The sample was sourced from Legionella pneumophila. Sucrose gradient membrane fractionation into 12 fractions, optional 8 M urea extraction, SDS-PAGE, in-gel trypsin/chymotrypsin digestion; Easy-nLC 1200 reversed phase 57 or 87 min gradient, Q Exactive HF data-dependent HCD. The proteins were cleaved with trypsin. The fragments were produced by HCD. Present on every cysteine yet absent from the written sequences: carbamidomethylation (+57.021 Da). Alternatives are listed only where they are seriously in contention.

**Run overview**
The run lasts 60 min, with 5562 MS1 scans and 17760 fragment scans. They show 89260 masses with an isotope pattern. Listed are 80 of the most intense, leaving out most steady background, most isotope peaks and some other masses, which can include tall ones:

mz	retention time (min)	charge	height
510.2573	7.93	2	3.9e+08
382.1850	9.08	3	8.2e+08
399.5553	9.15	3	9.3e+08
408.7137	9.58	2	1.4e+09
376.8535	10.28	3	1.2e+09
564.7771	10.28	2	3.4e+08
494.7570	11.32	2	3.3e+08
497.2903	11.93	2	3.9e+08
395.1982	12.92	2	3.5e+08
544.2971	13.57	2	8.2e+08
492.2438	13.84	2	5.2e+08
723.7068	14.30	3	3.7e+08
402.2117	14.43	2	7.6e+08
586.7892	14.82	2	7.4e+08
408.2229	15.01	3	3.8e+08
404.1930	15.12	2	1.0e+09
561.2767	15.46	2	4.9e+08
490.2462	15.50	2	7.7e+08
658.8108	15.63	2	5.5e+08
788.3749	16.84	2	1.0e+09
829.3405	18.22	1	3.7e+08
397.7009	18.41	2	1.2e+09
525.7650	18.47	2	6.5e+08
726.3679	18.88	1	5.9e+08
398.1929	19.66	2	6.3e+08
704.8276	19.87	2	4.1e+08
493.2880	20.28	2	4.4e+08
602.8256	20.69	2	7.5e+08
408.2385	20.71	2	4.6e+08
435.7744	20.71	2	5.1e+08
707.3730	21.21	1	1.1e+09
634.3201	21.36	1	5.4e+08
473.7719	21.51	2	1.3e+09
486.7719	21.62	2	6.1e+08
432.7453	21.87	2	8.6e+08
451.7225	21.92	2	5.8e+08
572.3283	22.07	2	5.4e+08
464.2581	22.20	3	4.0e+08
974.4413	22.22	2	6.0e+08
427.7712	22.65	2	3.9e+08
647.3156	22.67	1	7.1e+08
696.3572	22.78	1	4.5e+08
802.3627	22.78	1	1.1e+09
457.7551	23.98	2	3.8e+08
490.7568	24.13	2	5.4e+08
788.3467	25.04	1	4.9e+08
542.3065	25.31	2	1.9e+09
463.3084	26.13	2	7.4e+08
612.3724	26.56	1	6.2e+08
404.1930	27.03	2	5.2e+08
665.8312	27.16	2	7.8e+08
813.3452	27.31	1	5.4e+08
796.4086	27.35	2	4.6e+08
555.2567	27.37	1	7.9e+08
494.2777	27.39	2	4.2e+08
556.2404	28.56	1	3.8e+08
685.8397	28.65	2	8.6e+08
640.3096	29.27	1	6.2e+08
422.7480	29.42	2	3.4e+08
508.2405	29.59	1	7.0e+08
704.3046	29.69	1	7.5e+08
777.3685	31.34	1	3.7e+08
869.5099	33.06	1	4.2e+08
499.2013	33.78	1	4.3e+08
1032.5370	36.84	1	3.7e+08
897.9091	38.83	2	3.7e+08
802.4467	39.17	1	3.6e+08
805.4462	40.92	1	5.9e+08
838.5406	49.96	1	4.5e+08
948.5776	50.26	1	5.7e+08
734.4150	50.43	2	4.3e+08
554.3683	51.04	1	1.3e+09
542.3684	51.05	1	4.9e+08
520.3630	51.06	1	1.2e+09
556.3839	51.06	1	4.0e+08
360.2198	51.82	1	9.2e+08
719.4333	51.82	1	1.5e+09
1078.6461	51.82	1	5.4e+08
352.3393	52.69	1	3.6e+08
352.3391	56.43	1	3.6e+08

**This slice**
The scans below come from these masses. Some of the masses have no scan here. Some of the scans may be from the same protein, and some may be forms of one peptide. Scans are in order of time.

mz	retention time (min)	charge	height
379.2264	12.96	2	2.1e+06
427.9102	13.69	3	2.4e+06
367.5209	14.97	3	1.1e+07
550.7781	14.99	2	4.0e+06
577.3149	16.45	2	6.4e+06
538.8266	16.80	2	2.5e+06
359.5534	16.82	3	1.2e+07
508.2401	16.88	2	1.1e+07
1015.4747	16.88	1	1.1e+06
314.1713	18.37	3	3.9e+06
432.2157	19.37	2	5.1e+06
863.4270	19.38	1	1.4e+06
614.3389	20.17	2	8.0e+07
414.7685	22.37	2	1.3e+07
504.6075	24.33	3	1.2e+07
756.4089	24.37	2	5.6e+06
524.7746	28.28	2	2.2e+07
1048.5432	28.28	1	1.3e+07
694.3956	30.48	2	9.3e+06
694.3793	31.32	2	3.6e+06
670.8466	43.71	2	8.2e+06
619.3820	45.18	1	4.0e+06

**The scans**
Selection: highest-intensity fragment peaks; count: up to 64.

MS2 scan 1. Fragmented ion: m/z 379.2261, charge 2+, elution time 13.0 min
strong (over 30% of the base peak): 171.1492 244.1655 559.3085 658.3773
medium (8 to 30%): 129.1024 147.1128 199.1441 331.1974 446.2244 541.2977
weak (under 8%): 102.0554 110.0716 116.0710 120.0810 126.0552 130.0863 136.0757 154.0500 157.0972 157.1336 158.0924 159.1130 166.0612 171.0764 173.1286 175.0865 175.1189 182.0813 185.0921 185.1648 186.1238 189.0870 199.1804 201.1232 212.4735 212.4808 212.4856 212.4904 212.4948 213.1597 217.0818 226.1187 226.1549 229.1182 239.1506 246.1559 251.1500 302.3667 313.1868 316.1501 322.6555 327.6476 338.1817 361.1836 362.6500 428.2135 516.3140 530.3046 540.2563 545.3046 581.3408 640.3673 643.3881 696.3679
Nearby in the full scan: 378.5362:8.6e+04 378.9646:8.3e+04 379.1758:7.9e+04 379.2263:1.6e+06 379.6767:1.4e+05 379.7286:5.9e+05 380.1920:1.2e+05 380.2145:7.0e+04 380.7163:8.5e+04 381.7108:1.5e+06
Possible peptides:
1. VVLDSPK (prob. 99%)
From: histidine kinase (qseC, A0A129BKN8)
Peak annotations:
ion	m/z
y5	559.31
a2	171.15
y2	244.17
y6	658.38
y3	331.20
b2	199.14
y1-H2O	129.10
y4	446.22
y5-H2O	541.30
y1	147.11
y2-H2O	226.15
internal VL-CO	185.16
y1-NH3	130.09
y4-H2O	428.21
y3-H2O	313.19
internal LD	229.12
internal SP	185.09
internal VL	213.16
y6-H2O	640.37
internal SP-CO	157.10
internal LDS	316.15
internal LD-CO	201.12

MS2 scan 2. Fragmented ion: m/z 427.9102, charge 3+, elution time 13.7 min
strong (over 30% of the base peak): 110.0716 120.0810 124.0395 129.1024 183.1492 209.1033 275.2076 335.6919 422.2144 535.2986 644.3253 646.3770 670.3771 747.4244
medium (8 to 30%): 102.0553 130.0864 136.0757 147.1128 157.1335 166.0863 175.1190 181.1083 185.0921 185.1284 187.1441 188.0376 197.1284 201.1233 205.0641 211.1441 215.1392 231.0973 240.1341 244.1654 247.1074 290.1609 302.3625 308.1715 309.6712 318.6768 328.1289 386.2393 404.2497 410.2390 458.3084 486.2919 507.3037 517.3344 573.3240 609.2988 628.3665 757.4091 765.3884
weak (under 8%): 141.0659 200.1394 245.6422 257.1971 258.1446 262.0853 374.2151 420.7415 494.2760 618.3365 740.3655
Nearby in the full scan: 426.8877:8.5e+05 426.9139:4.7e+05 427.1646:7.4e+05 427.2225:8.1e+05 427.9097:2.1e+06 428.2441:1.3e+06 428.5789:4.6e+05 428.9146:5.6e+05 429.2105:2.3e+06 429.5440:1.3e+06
Possible peptides:
1. HAVNITEIEKK (prob. 99%)
From: Secreted protein (JBJ86_11810, A0A128V5Z0)
Peak annotations:
ion	m/z
b4	422.21
y1-H2O	129.10
b5	535.30
Imm-H	110.07
y5	646.38
y2	275.21
b2	209.10
y6	747.42
y4	517.33
y1	147.11
Imm-E	102.06
y1-NH3	130.09
y5-H2O	628.37
a5	507.30
y3-H2O	386.24
b3	308.17
b6-H2O²⁺	309.67
y3	404.25
b6²⁺	318.68
b3-H2O	290.16
a2	181.11
b7	765.39
y2-H2O	257.20
b6-H2O	618.34
y6²⁺	374.22

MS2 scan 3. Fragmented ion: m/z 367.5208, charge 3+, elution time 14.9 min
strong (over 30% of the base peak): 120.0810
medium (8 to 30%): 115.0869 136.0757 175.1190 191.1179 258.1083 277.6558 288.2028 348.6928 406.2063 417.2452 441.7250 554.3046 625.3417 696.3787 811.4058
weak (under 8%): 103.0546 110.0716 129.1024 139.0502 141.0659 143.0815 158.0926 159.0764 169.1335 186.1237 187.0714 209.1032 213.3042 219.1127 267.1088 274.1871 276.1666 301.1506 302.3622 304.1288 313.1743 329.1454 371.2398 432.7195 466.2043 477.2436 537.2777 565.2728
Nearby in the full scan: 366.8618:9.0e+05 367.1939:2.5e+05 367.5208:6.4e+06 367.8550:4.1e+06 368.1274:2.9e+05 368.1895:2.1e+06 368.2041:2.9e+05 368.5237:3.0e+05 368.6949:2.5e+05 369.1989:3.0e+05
Possible peptides:
1. FAADAAHELR (prob. 99%)
From: histidine kinase (qseC, A0A129BKN8)
Peak annotations:
ion	m/z
Imm-F	120.08
y4	554.30
a2	191.12
y5	625.34
internal AAD	258.11
y2	288.20
y4²⁺	277.66
y3	417.25
y6	696.38
y8²⁺	441.73
y1	175.12
y7	811.41
y7²⁺	406.21
internal AA-CO	115.09
y6²⁺	348.69
internal AD	187.07
internal AA	143.08
Imm-H	110.07
b2	219.11
y5²⁺	313.17
y9²⁺	477.24
internal AD-CO	159.08
internal AADA	329.15
internal AH	209.10
internal HE	267.11
y4-NH3	537.28
y1-NH3	158.09
y8-H2O²⁺	432.72

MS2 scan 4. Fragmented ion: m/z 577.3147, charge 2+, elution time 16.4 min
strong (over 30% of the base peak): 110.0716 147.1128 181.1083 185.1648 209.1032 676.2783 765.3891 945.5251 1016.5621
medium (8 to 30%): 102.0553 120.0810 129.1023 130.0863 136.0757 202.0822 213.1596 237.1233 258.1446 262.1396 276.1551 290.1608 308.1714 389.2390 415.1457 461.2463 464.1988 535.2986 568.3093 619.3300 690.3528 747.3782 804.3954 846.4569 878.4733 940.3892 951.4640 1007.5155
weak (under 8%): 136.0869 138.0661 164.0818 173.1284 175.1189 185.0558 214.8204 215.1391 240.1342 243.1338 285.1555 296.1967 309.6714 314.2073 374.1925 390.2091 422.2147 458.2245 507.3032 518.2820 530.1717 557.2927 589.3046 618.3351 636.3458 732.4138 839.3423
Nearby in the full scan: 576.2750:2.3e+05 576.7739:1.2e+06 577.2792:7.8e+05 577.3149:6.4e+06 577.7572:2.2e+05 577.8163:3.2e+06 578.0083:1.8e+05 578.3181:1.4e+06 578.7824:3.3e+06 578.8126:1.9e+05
Compared with scan 2, the neutral mass is about 128.09 Da lighter. Recurring here: scan 2's b2, b3, b4, b5, b7 and y1. Shifted by that mass: scan 2's y3 to 276.16 (y2 here), y4 to 389.24 (y3 here), y5 to 518.28 (y4 here), y6 to 619.33 (y5 here).
Possible peptides:
1. HAVNITEIEK (prob. 99%)
From: Secreted protein (JBJ86_11810, A0A128V5Z0)
Peak annotations:
ion	m/z
b2	209.10
Imm-H	110.07
y8	945.53
a2	181.11
y9	1016.56
y1	147.11
b7	765.39
y1-H2O	129.10
y2-H2O	258.14
y2	276.16
b3-H2O	290.16
y7	846.46
y1-NH3	130.09
y3	389.24
b5	535.30
b3	308.17
b8	878.47
y5	619.33
Imm-E	102.06
b7-H2O	747.38
b9	1007.52
precursor-H2O²⁺	568.31
b4	422.21
b6-H2O²⁺	309.67
y4	518.28
b7-H2O²⁺	374.19
b6-H2O	618.34
y6	732.41
a5	507.30
b6	636.35
internal EI	243.13
internal NITE	458.22
internal IT	215.14
internal AVN	285.16

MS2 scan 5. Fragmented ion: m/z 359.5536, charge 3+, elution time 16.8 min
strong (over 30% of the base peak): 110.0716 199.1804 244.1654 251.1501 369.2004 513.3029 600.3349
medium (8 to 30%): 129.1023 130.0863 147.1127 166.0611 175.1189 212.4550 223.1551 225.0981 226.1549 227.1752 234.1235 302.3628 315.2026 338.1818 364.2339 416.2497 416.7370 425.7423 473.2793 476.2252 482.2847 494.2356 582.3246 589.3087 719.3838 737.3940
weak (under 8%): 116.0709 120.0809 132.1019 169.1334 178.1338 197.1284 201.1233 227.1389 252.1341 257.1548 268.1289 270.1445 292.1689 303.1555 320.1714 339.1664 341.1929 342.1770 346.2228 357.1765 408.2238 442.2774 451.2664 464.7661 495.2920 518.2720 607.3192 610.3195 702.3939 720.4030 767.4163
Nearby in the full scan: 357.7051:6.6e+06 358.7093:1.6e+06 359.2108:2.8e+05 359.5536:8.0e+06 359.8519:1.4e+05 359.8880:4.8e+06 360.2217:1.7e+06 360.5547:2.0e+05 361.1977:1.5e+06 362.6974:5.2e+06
Possible peptides:
1. LLLHSPTAPK (prob. 99%)
From: histidine kinase (qseC, A0A129BKN8)
Peak annotations:
ion	m/z
a2	199.18
y2	244.17
y6	600.33
y7²⁺	369.20
internal LH	251.15
Imm-H	110.07
y5	513.30
y7	737.39
y1-H2O	129.10
y8²⁺	425.74
y2-H2O	226.15
y8-H2O²⁺	416.74
internal HS	225.10
internal LLH	364.23
b2	227.18
y1	147.11
internal LHS	338.18
y9²⁺	482.28
internal LH-CO	223.16
y3	315.20
y4	416.25
y6-H2O	582.32
y9-H2O²⁺	473.28
y1-NH3	130.09
y7-H2O	719.38
internal LLHS	451.27
internal LHS-H2O	320.17
internal SPTA	357.18
y5²⁺	257.15
internal PTA-H2O	252.13
internal PTA	270.14
y2-NH3	227.14
y5-H2O	495.29

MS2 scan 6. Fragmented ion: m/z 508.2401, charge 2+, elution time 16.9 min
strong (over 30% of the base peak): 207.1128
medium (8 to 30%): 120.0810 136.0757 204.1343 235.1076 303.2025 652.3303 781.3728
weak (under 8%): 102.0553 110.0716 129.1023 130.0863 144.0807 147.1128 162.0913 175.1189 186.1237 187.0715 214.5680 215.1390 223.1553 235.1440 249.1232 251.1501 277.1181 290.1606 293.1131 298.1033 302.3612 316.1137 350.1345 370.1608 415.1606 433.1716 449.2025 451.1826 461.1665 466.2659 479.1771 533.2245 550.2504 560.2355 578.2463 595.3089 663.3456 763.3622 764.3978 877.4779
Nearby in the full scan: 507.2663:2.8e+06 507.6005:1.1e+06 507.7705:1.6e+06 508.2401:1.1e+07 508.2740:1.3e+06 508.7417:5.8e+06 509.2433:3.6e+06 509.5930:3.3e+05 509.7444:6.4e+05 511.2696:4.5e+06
Possible peptides:
1. SFEGEYVGK (prob. 99%)
From: Secreted protein (JBJ86_11810, A0A128V5Z0)
Peak annotations:
ion	m/z
a2	207.11
y7	781.37
y6	652.33
b2	235.11
y2	204.13
Imm-F	120.08
Imm-Y	136.08
y3	303.20
y7-H2O	763.36
y4	466.27
internal GEY	350.13
y1-H2O	129.10
internal EGE	316.11
internal EGEY	479.18
internal FE-CO	249.12
y1	147.11
y2-H2O	186.12
internal FE	277.12
internal EGE-H2O	298.10
Imm-E	102.06
internal GEYV	449.20
internal EY	293.11
y1-NH3	130.09
y5	595.31
internal EG	187.07

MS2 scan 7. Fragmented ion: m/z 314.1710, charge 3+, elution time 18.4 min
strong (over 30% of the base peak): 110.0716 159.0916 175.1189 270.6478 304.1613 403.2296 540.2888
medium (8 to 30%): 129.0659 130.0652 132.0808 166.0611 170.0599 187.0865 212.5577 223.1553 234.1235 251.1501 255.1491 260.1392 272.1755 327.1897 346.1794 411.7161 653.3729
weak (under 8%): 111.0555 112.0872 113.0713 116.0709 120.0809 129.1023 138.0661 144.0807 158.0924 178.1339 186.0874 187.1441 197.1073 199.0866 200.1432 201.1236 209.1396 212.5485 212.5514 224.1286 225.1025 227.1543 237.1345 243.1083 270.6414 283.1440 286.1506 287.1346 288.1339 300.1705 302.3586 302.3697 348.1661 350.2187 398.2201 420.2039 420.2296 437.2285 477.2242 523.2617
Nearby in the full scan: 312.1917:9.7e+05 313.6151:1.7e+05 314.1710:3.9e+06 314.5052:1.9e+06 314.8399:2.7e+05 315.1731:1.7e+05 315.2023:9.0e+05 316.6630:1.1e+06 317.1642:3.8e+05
Possible peptides:
1. TWLHVER (prob. 99%)
From: Thioredoxin domain-containing protein (lpg0742, Q5ZXI9)
Peak annotations:
ion	m/z
y3	403.23
y4²⁺	270.65
y4	540.29
Imm-H	110.07
y1	175.12
Imm-W	159.09
y2	304.16
internal WL-CO	272.18
internal LH	251.15
y5	653.37
y5²⁺	327.19
a2	260.14
y6-NH3²⁺	411.72
internal LH-CO	223.16
internal WLH	437.23
b2	288.13
internal HV	237.13
internal HV-CO	209.14
y6²⁺	420.23
y4-NH3	523.26
y2-NH3	287.13
Imm-R-NH3	112.09
internal WL	300.17
y2-H2O	286.15
internal LHV	350.22
y1-NH3	158.09

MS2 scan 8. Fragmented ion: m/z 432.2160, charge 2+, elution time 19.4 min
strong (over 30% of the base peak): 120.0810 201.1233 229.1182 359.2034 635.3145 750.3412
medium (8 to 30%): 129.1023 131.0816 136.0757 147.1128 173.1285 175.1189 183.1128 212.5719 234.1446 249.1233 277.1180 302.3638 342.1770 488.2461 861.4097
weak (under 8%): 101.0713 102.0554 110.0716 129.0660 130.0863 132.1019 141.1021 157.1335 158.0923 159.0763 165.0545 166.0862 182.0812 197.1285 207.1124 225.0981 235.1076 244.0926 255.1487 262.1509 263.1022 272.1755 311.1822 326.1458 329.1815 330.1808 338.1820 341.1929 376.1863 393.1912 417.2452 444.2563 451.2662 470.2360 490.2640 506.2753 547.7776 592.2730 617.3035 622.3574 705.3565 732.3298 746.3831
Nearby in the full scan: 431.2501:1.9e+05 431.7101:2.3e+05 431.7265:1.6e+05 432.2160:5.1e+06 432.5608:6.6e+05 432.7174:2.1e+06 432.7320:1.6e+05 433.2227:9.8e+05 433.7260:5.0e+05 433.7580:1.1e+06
Possible peptides:
1. LDFEPSR (prob. 98%)
From: CDP-diacylglycerol--glycerol-3-phosphate 3-phosphatidyltransferase (JBK99_15730, A0A128LTJ8)
Peak annotations:
ion	m/z
y3	359.20
y5	635.31
y6	750.34
Imm-F	120.08
a2	201.12
b2	229.12
y4	488.25
y1	175.12
y3-NH3	342.18
internal FE-CO	249.12
internal FE	277.12
b3	376.19
y4-H2O	470.24
internal DF-CO	235.11
y6-H2O	732.33
y5-H2O	617.30
y3-H2O	341.19
internal DF	263.10
Imm-E	102.06
y2	262.15
y1-NH3	158.09

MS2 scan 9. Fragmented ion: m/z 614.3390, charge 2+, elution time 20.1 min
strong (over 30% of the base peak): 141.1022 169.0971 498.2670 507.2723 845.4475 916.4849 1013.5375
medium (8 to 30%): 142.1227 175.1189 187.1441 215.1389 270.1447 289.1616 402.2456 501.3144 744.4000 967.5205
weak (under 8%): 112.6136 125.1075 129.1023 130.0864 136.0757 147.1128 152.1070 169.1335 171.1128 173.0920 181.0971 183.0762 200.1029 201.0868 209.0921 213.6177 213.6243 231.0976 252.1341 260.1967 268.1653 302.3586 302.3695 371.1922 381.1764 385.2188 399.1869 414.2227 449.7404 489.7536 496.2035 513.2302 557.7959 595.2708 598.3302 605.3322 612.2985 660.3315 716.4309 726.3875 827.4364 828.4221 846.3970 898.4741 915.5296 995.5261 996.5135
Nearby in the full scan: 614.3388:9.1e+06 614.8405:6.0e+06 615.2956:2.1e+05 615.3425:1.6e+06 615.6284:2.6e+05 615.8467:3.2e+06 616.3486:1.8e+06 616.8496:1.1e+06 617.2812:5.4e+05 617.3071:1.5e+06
Possible peptides:
1. LTPATENVLNR (prob. 99%)
From: Thioredoxin domain-containing protein (lpg0742, Q5ZXI9)
Peak annotations:
ion	m/z
y9²⁺	507.27
y7	845.45
y9	1013.54
internal PA	169.10
y8	916.48
internal PA-CO	141.10
y9-H2O²⁺	498.27
a2	187.14
y6	744.40
b2	215.14
y3	402.25
internal TPA	270.14
y1	175.12
y2	289.16
y4	501.31
internal PATE	399.19
internal PATENV	612.30
y8-H2O	898.47
y8-H2O²⁺	449.74
internal TPA-H2O	252.13
y6-H2O	726.39
internal AT	173.09
internal TE	231.10
internal PATEN	513.23
y10²⁺	557.80
precursor-H2O²⁺	605.33
y9-H2O	995.53
y7-H2O²⁺	414.22
internal TPAT	371.19
y5-NH3	598.33
y7-NH3	828.42
y9-NH3	996.51
y7-H2O	827.44
y3-NH3	385.22

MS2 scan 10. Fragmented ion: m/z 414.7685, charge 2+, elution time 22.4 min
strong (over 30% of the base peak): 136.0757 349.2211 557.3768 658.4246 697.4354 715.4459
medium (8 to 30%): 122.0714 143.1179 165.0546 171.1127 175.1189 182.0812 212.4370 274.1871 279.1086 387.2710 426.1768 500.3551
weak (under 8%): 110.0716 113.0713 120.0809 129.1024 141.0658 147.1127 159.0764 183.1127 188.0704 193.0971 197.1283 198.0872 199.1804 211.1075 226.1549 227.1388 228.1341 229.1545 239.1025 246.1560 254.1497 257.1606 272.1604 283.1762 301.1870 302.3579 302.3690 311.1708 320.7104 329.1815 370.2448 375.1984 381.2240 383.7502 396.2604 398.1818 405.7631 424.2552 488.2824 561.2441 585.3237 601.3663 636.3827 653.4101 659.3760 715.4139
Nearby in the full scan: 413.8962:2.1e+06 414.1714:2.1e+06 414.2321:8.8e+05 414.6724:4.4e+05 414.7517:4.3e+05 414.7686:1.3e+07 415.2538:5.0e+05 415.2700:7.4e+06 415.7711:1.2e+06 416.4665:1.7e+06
Possible peptides:
1. IGTGLIVR (prob. 99%)
From: histidine kinase (qseC, A0A129BKN8)
Peak annotations:
ion	m/z
y7	715.45
y7-H2O²⁺	349.22
y6	658.42
y5	557.38
y7-H2O	697.44
y3	387.27
b2	171.11
y1	175.12
y4	500.36
a2	143.12
y2	274.19
y6-H2O²⁺	320.71
internal GT	159.08
precursor-H2O²⁺	405.76
b3	272.16
b4	329.18
b5-H2O	424.26
y2-NH3	257.16
b3-H2O	254.15
internal GT-H2O	141.07
a4	301.19
b4-H2O	311.17
y3-NH3	370.24

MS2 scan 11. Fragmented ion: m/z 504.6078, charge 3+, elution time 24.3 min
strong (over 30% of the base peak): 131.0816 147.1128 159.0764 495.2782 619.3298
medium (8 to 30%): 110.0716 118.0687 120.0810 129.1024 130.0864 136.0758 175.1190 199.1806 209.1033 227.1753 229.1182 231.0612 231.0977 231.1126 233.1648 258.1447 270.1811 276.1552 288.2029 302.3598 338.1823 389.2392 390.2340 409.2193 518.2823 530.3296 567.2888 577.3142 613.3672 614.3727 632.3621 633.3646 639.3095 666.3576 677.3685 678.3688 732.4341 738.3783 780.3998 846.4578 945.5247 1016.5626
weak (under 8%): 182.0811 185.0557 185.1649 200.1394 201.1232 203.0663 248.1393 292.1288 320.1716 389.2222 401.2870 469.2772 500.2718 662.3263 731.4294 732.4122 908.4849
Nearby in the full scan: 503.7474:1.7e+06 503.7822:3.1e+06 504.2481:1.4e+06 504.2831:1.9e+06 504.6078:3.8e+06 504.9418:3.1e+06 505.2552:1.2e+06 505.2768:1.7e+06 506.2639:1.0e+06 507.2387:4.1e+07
Relative to scan 4, the neutral mass is about 358.19 Da heavier. The peaks in common include that scan's y2, y3, y4, y5, y6, y7, y8 and y9. Moved by the same mass: scan 4's b2 to 567.29 (b6 here), b3 to 666.36 (b7 here), b4 to 780.40 (b8 here).
Possible peptides:
1. SASLHAVNITEIEK (prob. 99%)
From: Secreted protein (JBJ86_11810, A0A128V5Z0)
Peak annotations:
ion	m/z
a2	131.08
y5	619.33
b2	159.08
y1	147.11
Imm-H	110.07
y1-H2O	129.10
b8	780.40
y10²⁺	577.31
y3	389.24
internal SLH	338.18
y2	276.16
y9	1016.56
y12²⁺	677.37
y7	846.46
internal ASLH	409.22
y1-NH3	130.09
y4	518.28
y8	945.52
y2-H2O	258.14
internal TE	231.10
internal HA	209.10
b6	567.29
b7	666.36
internal SLH-H2O	320.17
y6	732.41
internal SL	201.12
y4-H2O	500.27

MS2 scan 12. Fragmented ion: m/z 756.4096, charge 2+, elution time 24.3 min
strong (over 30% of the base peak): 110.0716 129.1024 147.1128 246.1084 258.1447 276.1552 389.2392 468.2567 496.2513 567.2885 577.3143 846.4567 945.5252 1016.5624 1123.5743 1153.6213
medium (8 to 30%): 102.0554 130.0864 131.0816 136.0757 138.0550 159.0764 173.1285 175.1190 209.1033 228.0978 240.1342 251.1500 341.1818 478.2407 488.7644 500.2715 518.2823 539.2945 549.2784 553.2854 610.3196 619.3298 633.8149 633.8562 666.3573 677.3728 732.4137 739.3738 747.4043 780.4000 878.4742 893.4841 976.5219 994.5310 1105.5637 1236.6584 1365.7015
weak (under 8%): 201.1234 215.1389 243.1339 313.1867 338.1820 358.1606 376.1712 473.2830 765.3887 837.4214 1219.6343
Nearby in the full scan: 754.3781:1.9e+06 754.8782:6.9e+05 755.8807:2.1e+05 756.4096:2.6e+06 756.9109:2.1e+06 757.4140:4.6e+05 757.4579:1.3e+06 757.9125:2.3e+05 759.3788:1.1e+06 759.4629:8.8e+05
The same neutral mass as scan 11, in a different charge state and at about the same time. Shared peaks include scan 11's y4, y5, y6, y7, y8, y9, y10²⁺ and y12²⁺.
Possible peptides:
1. SASLHAVNITEIEK (prob. 99%)
From: Secreted protein (JBJ86_11810, A0A128V5Z0)
Peak annotations:
ion	m/z
y9	1016.56
y10²⁺	577.31
Imm-H	110.07
y8	945.53
y10	1153.62
b6	567.29
b5	496.25
y1	147.11
b11	1123.57
b3	246.11
y2	276.16
a5	468.26
y7	846.46
y2-H2O	258.14
y1-H2O	129.10
y3	389.24
b7	666.36
b9	893.48
b3-H2O	228.10
b8	780.40
y1-NH3	130.09
y5	619.33
b12	1236.66
y12²⁺	677.37
b2	159.08
b4-H2O	341.18
internal HA	209.10
b10-H2O²⁺	488.76
b11-H2O	1105.56
y4	518.28
a6	539.29
b13	1365.70
internal SL-CO	173.13
b12-NH3²⁺	610.32
b10-H2O	976.52
precursor-H2O²⁺	747.40
b6-H2O	549.28
b5-H2O	478.24
internal LH	251.15
y4-H2O	500.27
a2	131.08
Imm-E	102.06
y6	732.41
y11²⁺	633.86
b11-H2O²⁺	553.29
b10	994.53
internal EI	243.13
b12-NH3	1219.63
internal SLH	338.18
internal IT	215.14
internal SL	201.12

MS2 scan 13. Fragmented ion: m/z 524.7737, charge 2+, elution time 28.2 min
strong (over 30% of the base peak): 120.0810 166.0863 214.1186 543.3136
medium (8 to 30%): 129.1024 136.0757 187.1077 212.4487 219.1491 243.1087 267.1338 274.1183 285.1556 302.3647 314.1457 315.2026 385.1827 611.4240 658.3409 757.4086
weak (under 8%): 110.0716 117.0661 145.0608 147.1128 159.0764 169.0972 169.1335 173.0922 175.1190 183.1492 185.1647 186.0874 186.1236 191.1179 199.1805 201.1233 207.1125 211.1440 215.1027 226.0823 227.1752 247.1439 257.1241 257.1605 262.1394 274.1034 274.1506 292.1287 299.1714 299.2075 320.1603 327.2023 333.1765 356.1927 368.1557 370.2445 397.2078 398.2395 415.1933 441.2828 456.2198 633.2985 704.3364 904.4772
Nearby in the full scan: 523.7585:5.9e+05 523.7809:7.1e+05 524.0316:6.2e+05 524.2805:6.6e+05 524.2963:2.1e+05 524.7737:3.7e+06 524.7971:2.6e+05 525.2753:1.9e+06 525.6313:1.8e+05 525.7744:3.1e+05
Possible peptides:
1. GSFVDPLADK (prob. 90%)
From: CDP-diacylglycerol--glycerol-3-phosphate 3-phosphatidyltransferase (JBK99_15730, A0A128LTJ8)
Peak annotations:
ion	m/z
Imm-F	120.08
y5	543.31
y6	658.34
b3-H2O	274.12
y7	757.41
y1-H2O	129.10
internal DPLA	397.21
y1	147.11
y3	333.18
y8	904.48
y2	262.14
b2	145.06
b3	292.13
a2	117.07

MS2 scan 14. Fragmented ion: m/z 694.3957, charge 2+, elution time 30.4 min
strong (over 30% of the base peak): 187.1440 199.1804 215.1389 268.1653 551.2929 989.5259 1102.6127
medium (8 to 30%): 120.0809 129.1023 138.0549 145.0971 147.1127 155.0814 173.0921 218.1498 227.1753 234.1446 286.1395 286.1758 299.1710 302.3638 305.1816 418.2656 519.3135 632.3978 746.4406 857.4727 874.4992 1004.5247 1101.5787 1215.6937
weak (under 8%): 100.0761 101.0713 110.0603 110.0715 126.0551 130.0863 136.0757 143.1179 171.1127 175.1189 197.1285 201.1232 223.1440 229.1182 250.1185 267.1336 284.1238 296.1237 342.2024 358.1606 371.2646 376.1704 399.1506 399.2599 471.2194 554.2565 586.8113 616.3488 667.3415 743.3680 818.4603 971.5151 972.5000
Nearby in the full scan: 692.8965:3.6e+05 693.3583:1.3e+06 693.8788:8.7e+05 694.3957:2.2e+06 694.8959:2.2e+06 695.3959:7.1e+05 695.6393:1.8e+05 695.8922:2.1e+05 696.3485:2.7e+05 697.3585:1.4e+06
Possible peptides:
1. ATLIDQNLTLSAK (prob. 99%)
From: Secreted protein (JBJ86_11810, A0A128V5Z0)
Peak annotations:
ion	m/z
y9	989.53
b3-H2O	268.17
internal TL	215.14
y10	1102.61
internal TL-CO	187.14
internal LI-CO	199.18
b3	286.18
y5	519.31
y3	305.18
y7	746.44
y8	874.50
b2	173.09
y1	147.11
y4	418.27
b2-H2O	155.08
y6	632.40
y8-NH3	857.47
a2	145.10
y1-H2O	129.10
internal LI	227.18
y11	1215.69
y2	218.15
a4	371.26
internal ID	229.12
y9-NH3	972.50
internal IDQN	471.22
internal LID	342.20
Imm-Q	101.07
internal TL-H2O	197.13
y1-NH3	130.09
y9-H2O	971.52
b4	399.26
y2-NH3	201.12

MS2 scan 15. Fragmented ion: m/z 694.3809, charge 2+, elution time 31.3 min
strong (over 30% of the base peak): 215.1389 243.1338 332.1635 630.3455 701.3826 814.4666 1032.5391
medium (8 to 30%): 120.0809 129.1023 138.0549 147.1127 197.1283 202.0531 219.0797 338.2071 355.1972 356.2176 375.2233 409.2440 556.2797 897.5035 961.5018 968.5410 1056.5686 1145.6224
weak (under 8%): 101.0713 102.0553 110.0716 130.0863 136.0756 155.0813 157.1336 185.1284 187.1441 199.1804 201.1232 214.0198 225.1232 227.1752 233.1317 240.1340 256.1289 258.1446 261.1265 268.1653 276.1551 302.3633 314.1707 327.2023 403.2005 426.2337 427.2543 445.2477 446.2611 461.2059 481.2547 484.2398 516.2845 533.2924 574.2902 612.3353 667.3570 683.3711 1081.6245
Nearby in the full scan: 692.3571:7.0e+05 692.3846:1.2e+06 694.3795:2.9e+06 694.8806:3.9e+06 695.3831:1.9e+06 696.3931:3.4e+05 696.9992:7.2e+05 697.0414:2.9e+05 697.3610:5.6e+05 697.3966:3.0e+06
Possible peptides:
1. EILAM(ox)LAPSAVEK (prob. 99%)
From: histidine kinase (qseC, A0A129BKN8)
Peak annotations:
ion	m/z
y6	630.35
y7	701.38
a2	215.14
b2	243.13
y8	814.47
internal LAM(ox)	332.16
y10	1032.54
y9	961.50
b3-H2O	338.21
internal AM(ox)	219.08
b4-H2O	409.24
b5-H2O	556.28
b3	356.22
y10-CH4SO	968.54
y9-CH4SO	897.50
y1-H2O	129.10
y1	147.11
y11	1145.62
y3	375.22
internal PSAV	355.20
y2	276.16
internal M(ox)L	261.13
b4	427.25
internal LA	185.13
b2-H2O	225.12
internal PSAVE	484.24
internal M(ox)L-CO	233.13
internal IL-CO	199.18
y2-H2O	258.14
internal AM(ox)LA	403.20
internal ILAM(ox)	445.25
b5	574.29
internal IL	227.18
y11-CH4SO	1081.62
internal LA-CO	157.13
y4	446.26
y9²⁺	481.25
internal APS	256.13
y6-H2O	612.34
y5	533.29
y1-NH3	130.09
y7-H2O	683.37
a1	102.06

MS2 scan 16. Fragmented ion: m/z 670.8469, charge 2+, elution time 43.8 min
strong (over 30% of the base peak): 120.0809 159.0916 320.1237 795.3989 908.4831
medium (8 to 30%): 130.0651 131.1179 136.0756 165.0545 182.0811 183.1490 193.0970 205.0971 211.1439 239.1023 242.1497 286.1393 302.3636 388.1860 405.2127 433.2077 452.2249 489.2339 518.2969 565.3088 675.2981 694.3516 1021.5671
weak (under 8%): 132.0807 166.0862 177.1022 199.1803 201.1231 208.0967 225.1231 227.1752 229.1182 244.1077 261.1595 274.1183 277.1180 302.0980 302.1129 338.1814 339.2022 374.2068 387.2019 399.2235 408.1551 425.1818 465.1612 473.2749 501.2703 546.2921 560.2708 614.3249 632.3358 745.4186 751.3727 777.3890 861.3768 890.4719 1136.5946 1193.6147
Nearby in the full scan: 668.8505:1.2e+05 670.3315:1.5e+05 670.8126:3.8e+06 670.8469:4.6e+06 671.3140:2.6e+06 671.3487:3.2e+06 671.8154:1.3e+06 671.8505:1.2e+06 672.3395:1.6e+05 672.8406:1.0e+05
Possible peptides:
1. FGDLLTELNRY (prob. 99%)
From: Thioredoxin domain-containing protein (lpg0742, Q5ZXI9)
Peak annotations:
ion	m/z
y6	795.40
b3	320.12
y7	908.48
Imm-F	120.08
y1	182.08
a4	405.21
y5	694.35
Imm-Y	136.08
y4	565.31
b4	433.21
internal GDL	286.14
y8	1021.57
b2	205.10
a5	518.30
y3	452.22
y10	1193.61
y9	1136.59
internal DL-CO	201.12
internal DL	229.12
internal LL	227.18
b3-H2O	302.11
internal GDLL	399.22
a2	177.10
internal LL-CO	199.18
y7-H2O	890.47
b5	546.29
y2	338.18
y6-H2O	777.39

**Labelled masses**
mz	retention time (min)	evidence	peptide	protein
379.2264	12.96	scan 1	VVLDSPK	qseC
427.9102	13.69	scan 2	HAVNITEIEKK	Secreted protein (A0A128V5Z0)
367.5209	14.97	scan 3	FAADAAHELR	qseC
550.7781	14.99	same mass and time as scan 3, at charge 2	FAADAAHELR	qseC
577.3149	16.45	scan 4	HAVNITEIEK	Secreted protein (A0A128V5Z0)
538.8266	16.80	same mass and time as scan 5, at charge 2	LLLHSPTAPK	qseC
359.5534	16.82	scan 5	LLLHSPTAPK	qseC
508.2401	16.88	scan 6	SFEGEYVGK	Secreted protein (A0A128V5Z0)
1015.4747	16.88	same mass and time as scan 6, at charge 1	SFEGEYVGK	Secreted protein (A0A128V5Z0)
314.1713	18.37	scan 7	TWLHVER	Thioredoxin domain-containing protein (Q5ZXI9)
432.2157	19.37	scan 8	LDFEPSR	CDP-diacylglycerol--glycerol-3-phosphate 3-phosphatidyltransferase (A0A128LTJ8)
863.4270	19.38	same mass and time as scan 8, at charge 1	LDFEPSR	CDP-diacylglycerol--glycerol-3-phosphate 3-phosphatidyltransferase (A0A128LTJ8)
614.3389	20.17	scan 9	LTPATENVLNR	Thioredoxin domain-containing protein (Q5ZXI9)
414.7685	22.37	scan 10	IGTGLIVR	qseC
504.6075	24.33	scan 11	SASLHAVNITEIEK	Secreted protein (A0A128V5Z0)
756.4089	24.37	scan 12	SASLHAVNITEIEK	Secreted protein (A0A128V5Z0)
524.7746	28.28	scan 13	GSFVDPLADK	CDP-diacylglycerol--glycerol-3-phosphate 3-phosphatidyltransferase (A0A128LTJ8)
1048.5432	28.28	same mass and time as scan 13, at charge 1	GSFVDPLADK	CDP-diacylglycerol--glycerol-3-phosphate 3-phosphatidyltransferase (A0A128LTJ8)
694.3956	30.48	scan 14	ATLIDQNLTLSAK	Secreted protein (A0A128V5Z0)
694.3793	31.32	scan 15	EILAM(ox)LAPSAVEK	qseC
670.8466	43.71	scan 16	FGDLLTELNRY	Thioredoxin domain-containing protein (Q5ZXI9)
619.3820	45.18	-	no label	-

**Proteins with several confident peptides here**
- Scans 1, 3, 5, 10 and 15: 5 peptides of histidine kinase (qseC, A0A129BKN8). These scans cover residues 110-119, 250-259, 329-341 and 447-461 of its 471 residues.
- Scans 2, 4, 6, 11, 12 and 14: 5 peptides of Secreted protein (JBJ86_11810, A0A128V5Z0). These scans cover residues 33-45, 52-66 and 83-91 of its 175 residues.
- Scans 7, 9 and 16: 3 peptides of Thioredoxin domain-containing protein (lpg0742, Q5ZXI9). These scans cover residues 91-97, 110-120 and 164-174 of its 417 residues.
- Scans 8 and 13: 2 peptides of CDP-diacylglycerol--glycerol-3-phosphate 3-phosphatidyltransferase (JBK99_15730, A0A128LTJ8). These scans cover residues 61-70 and 116-122 of its 186 residues.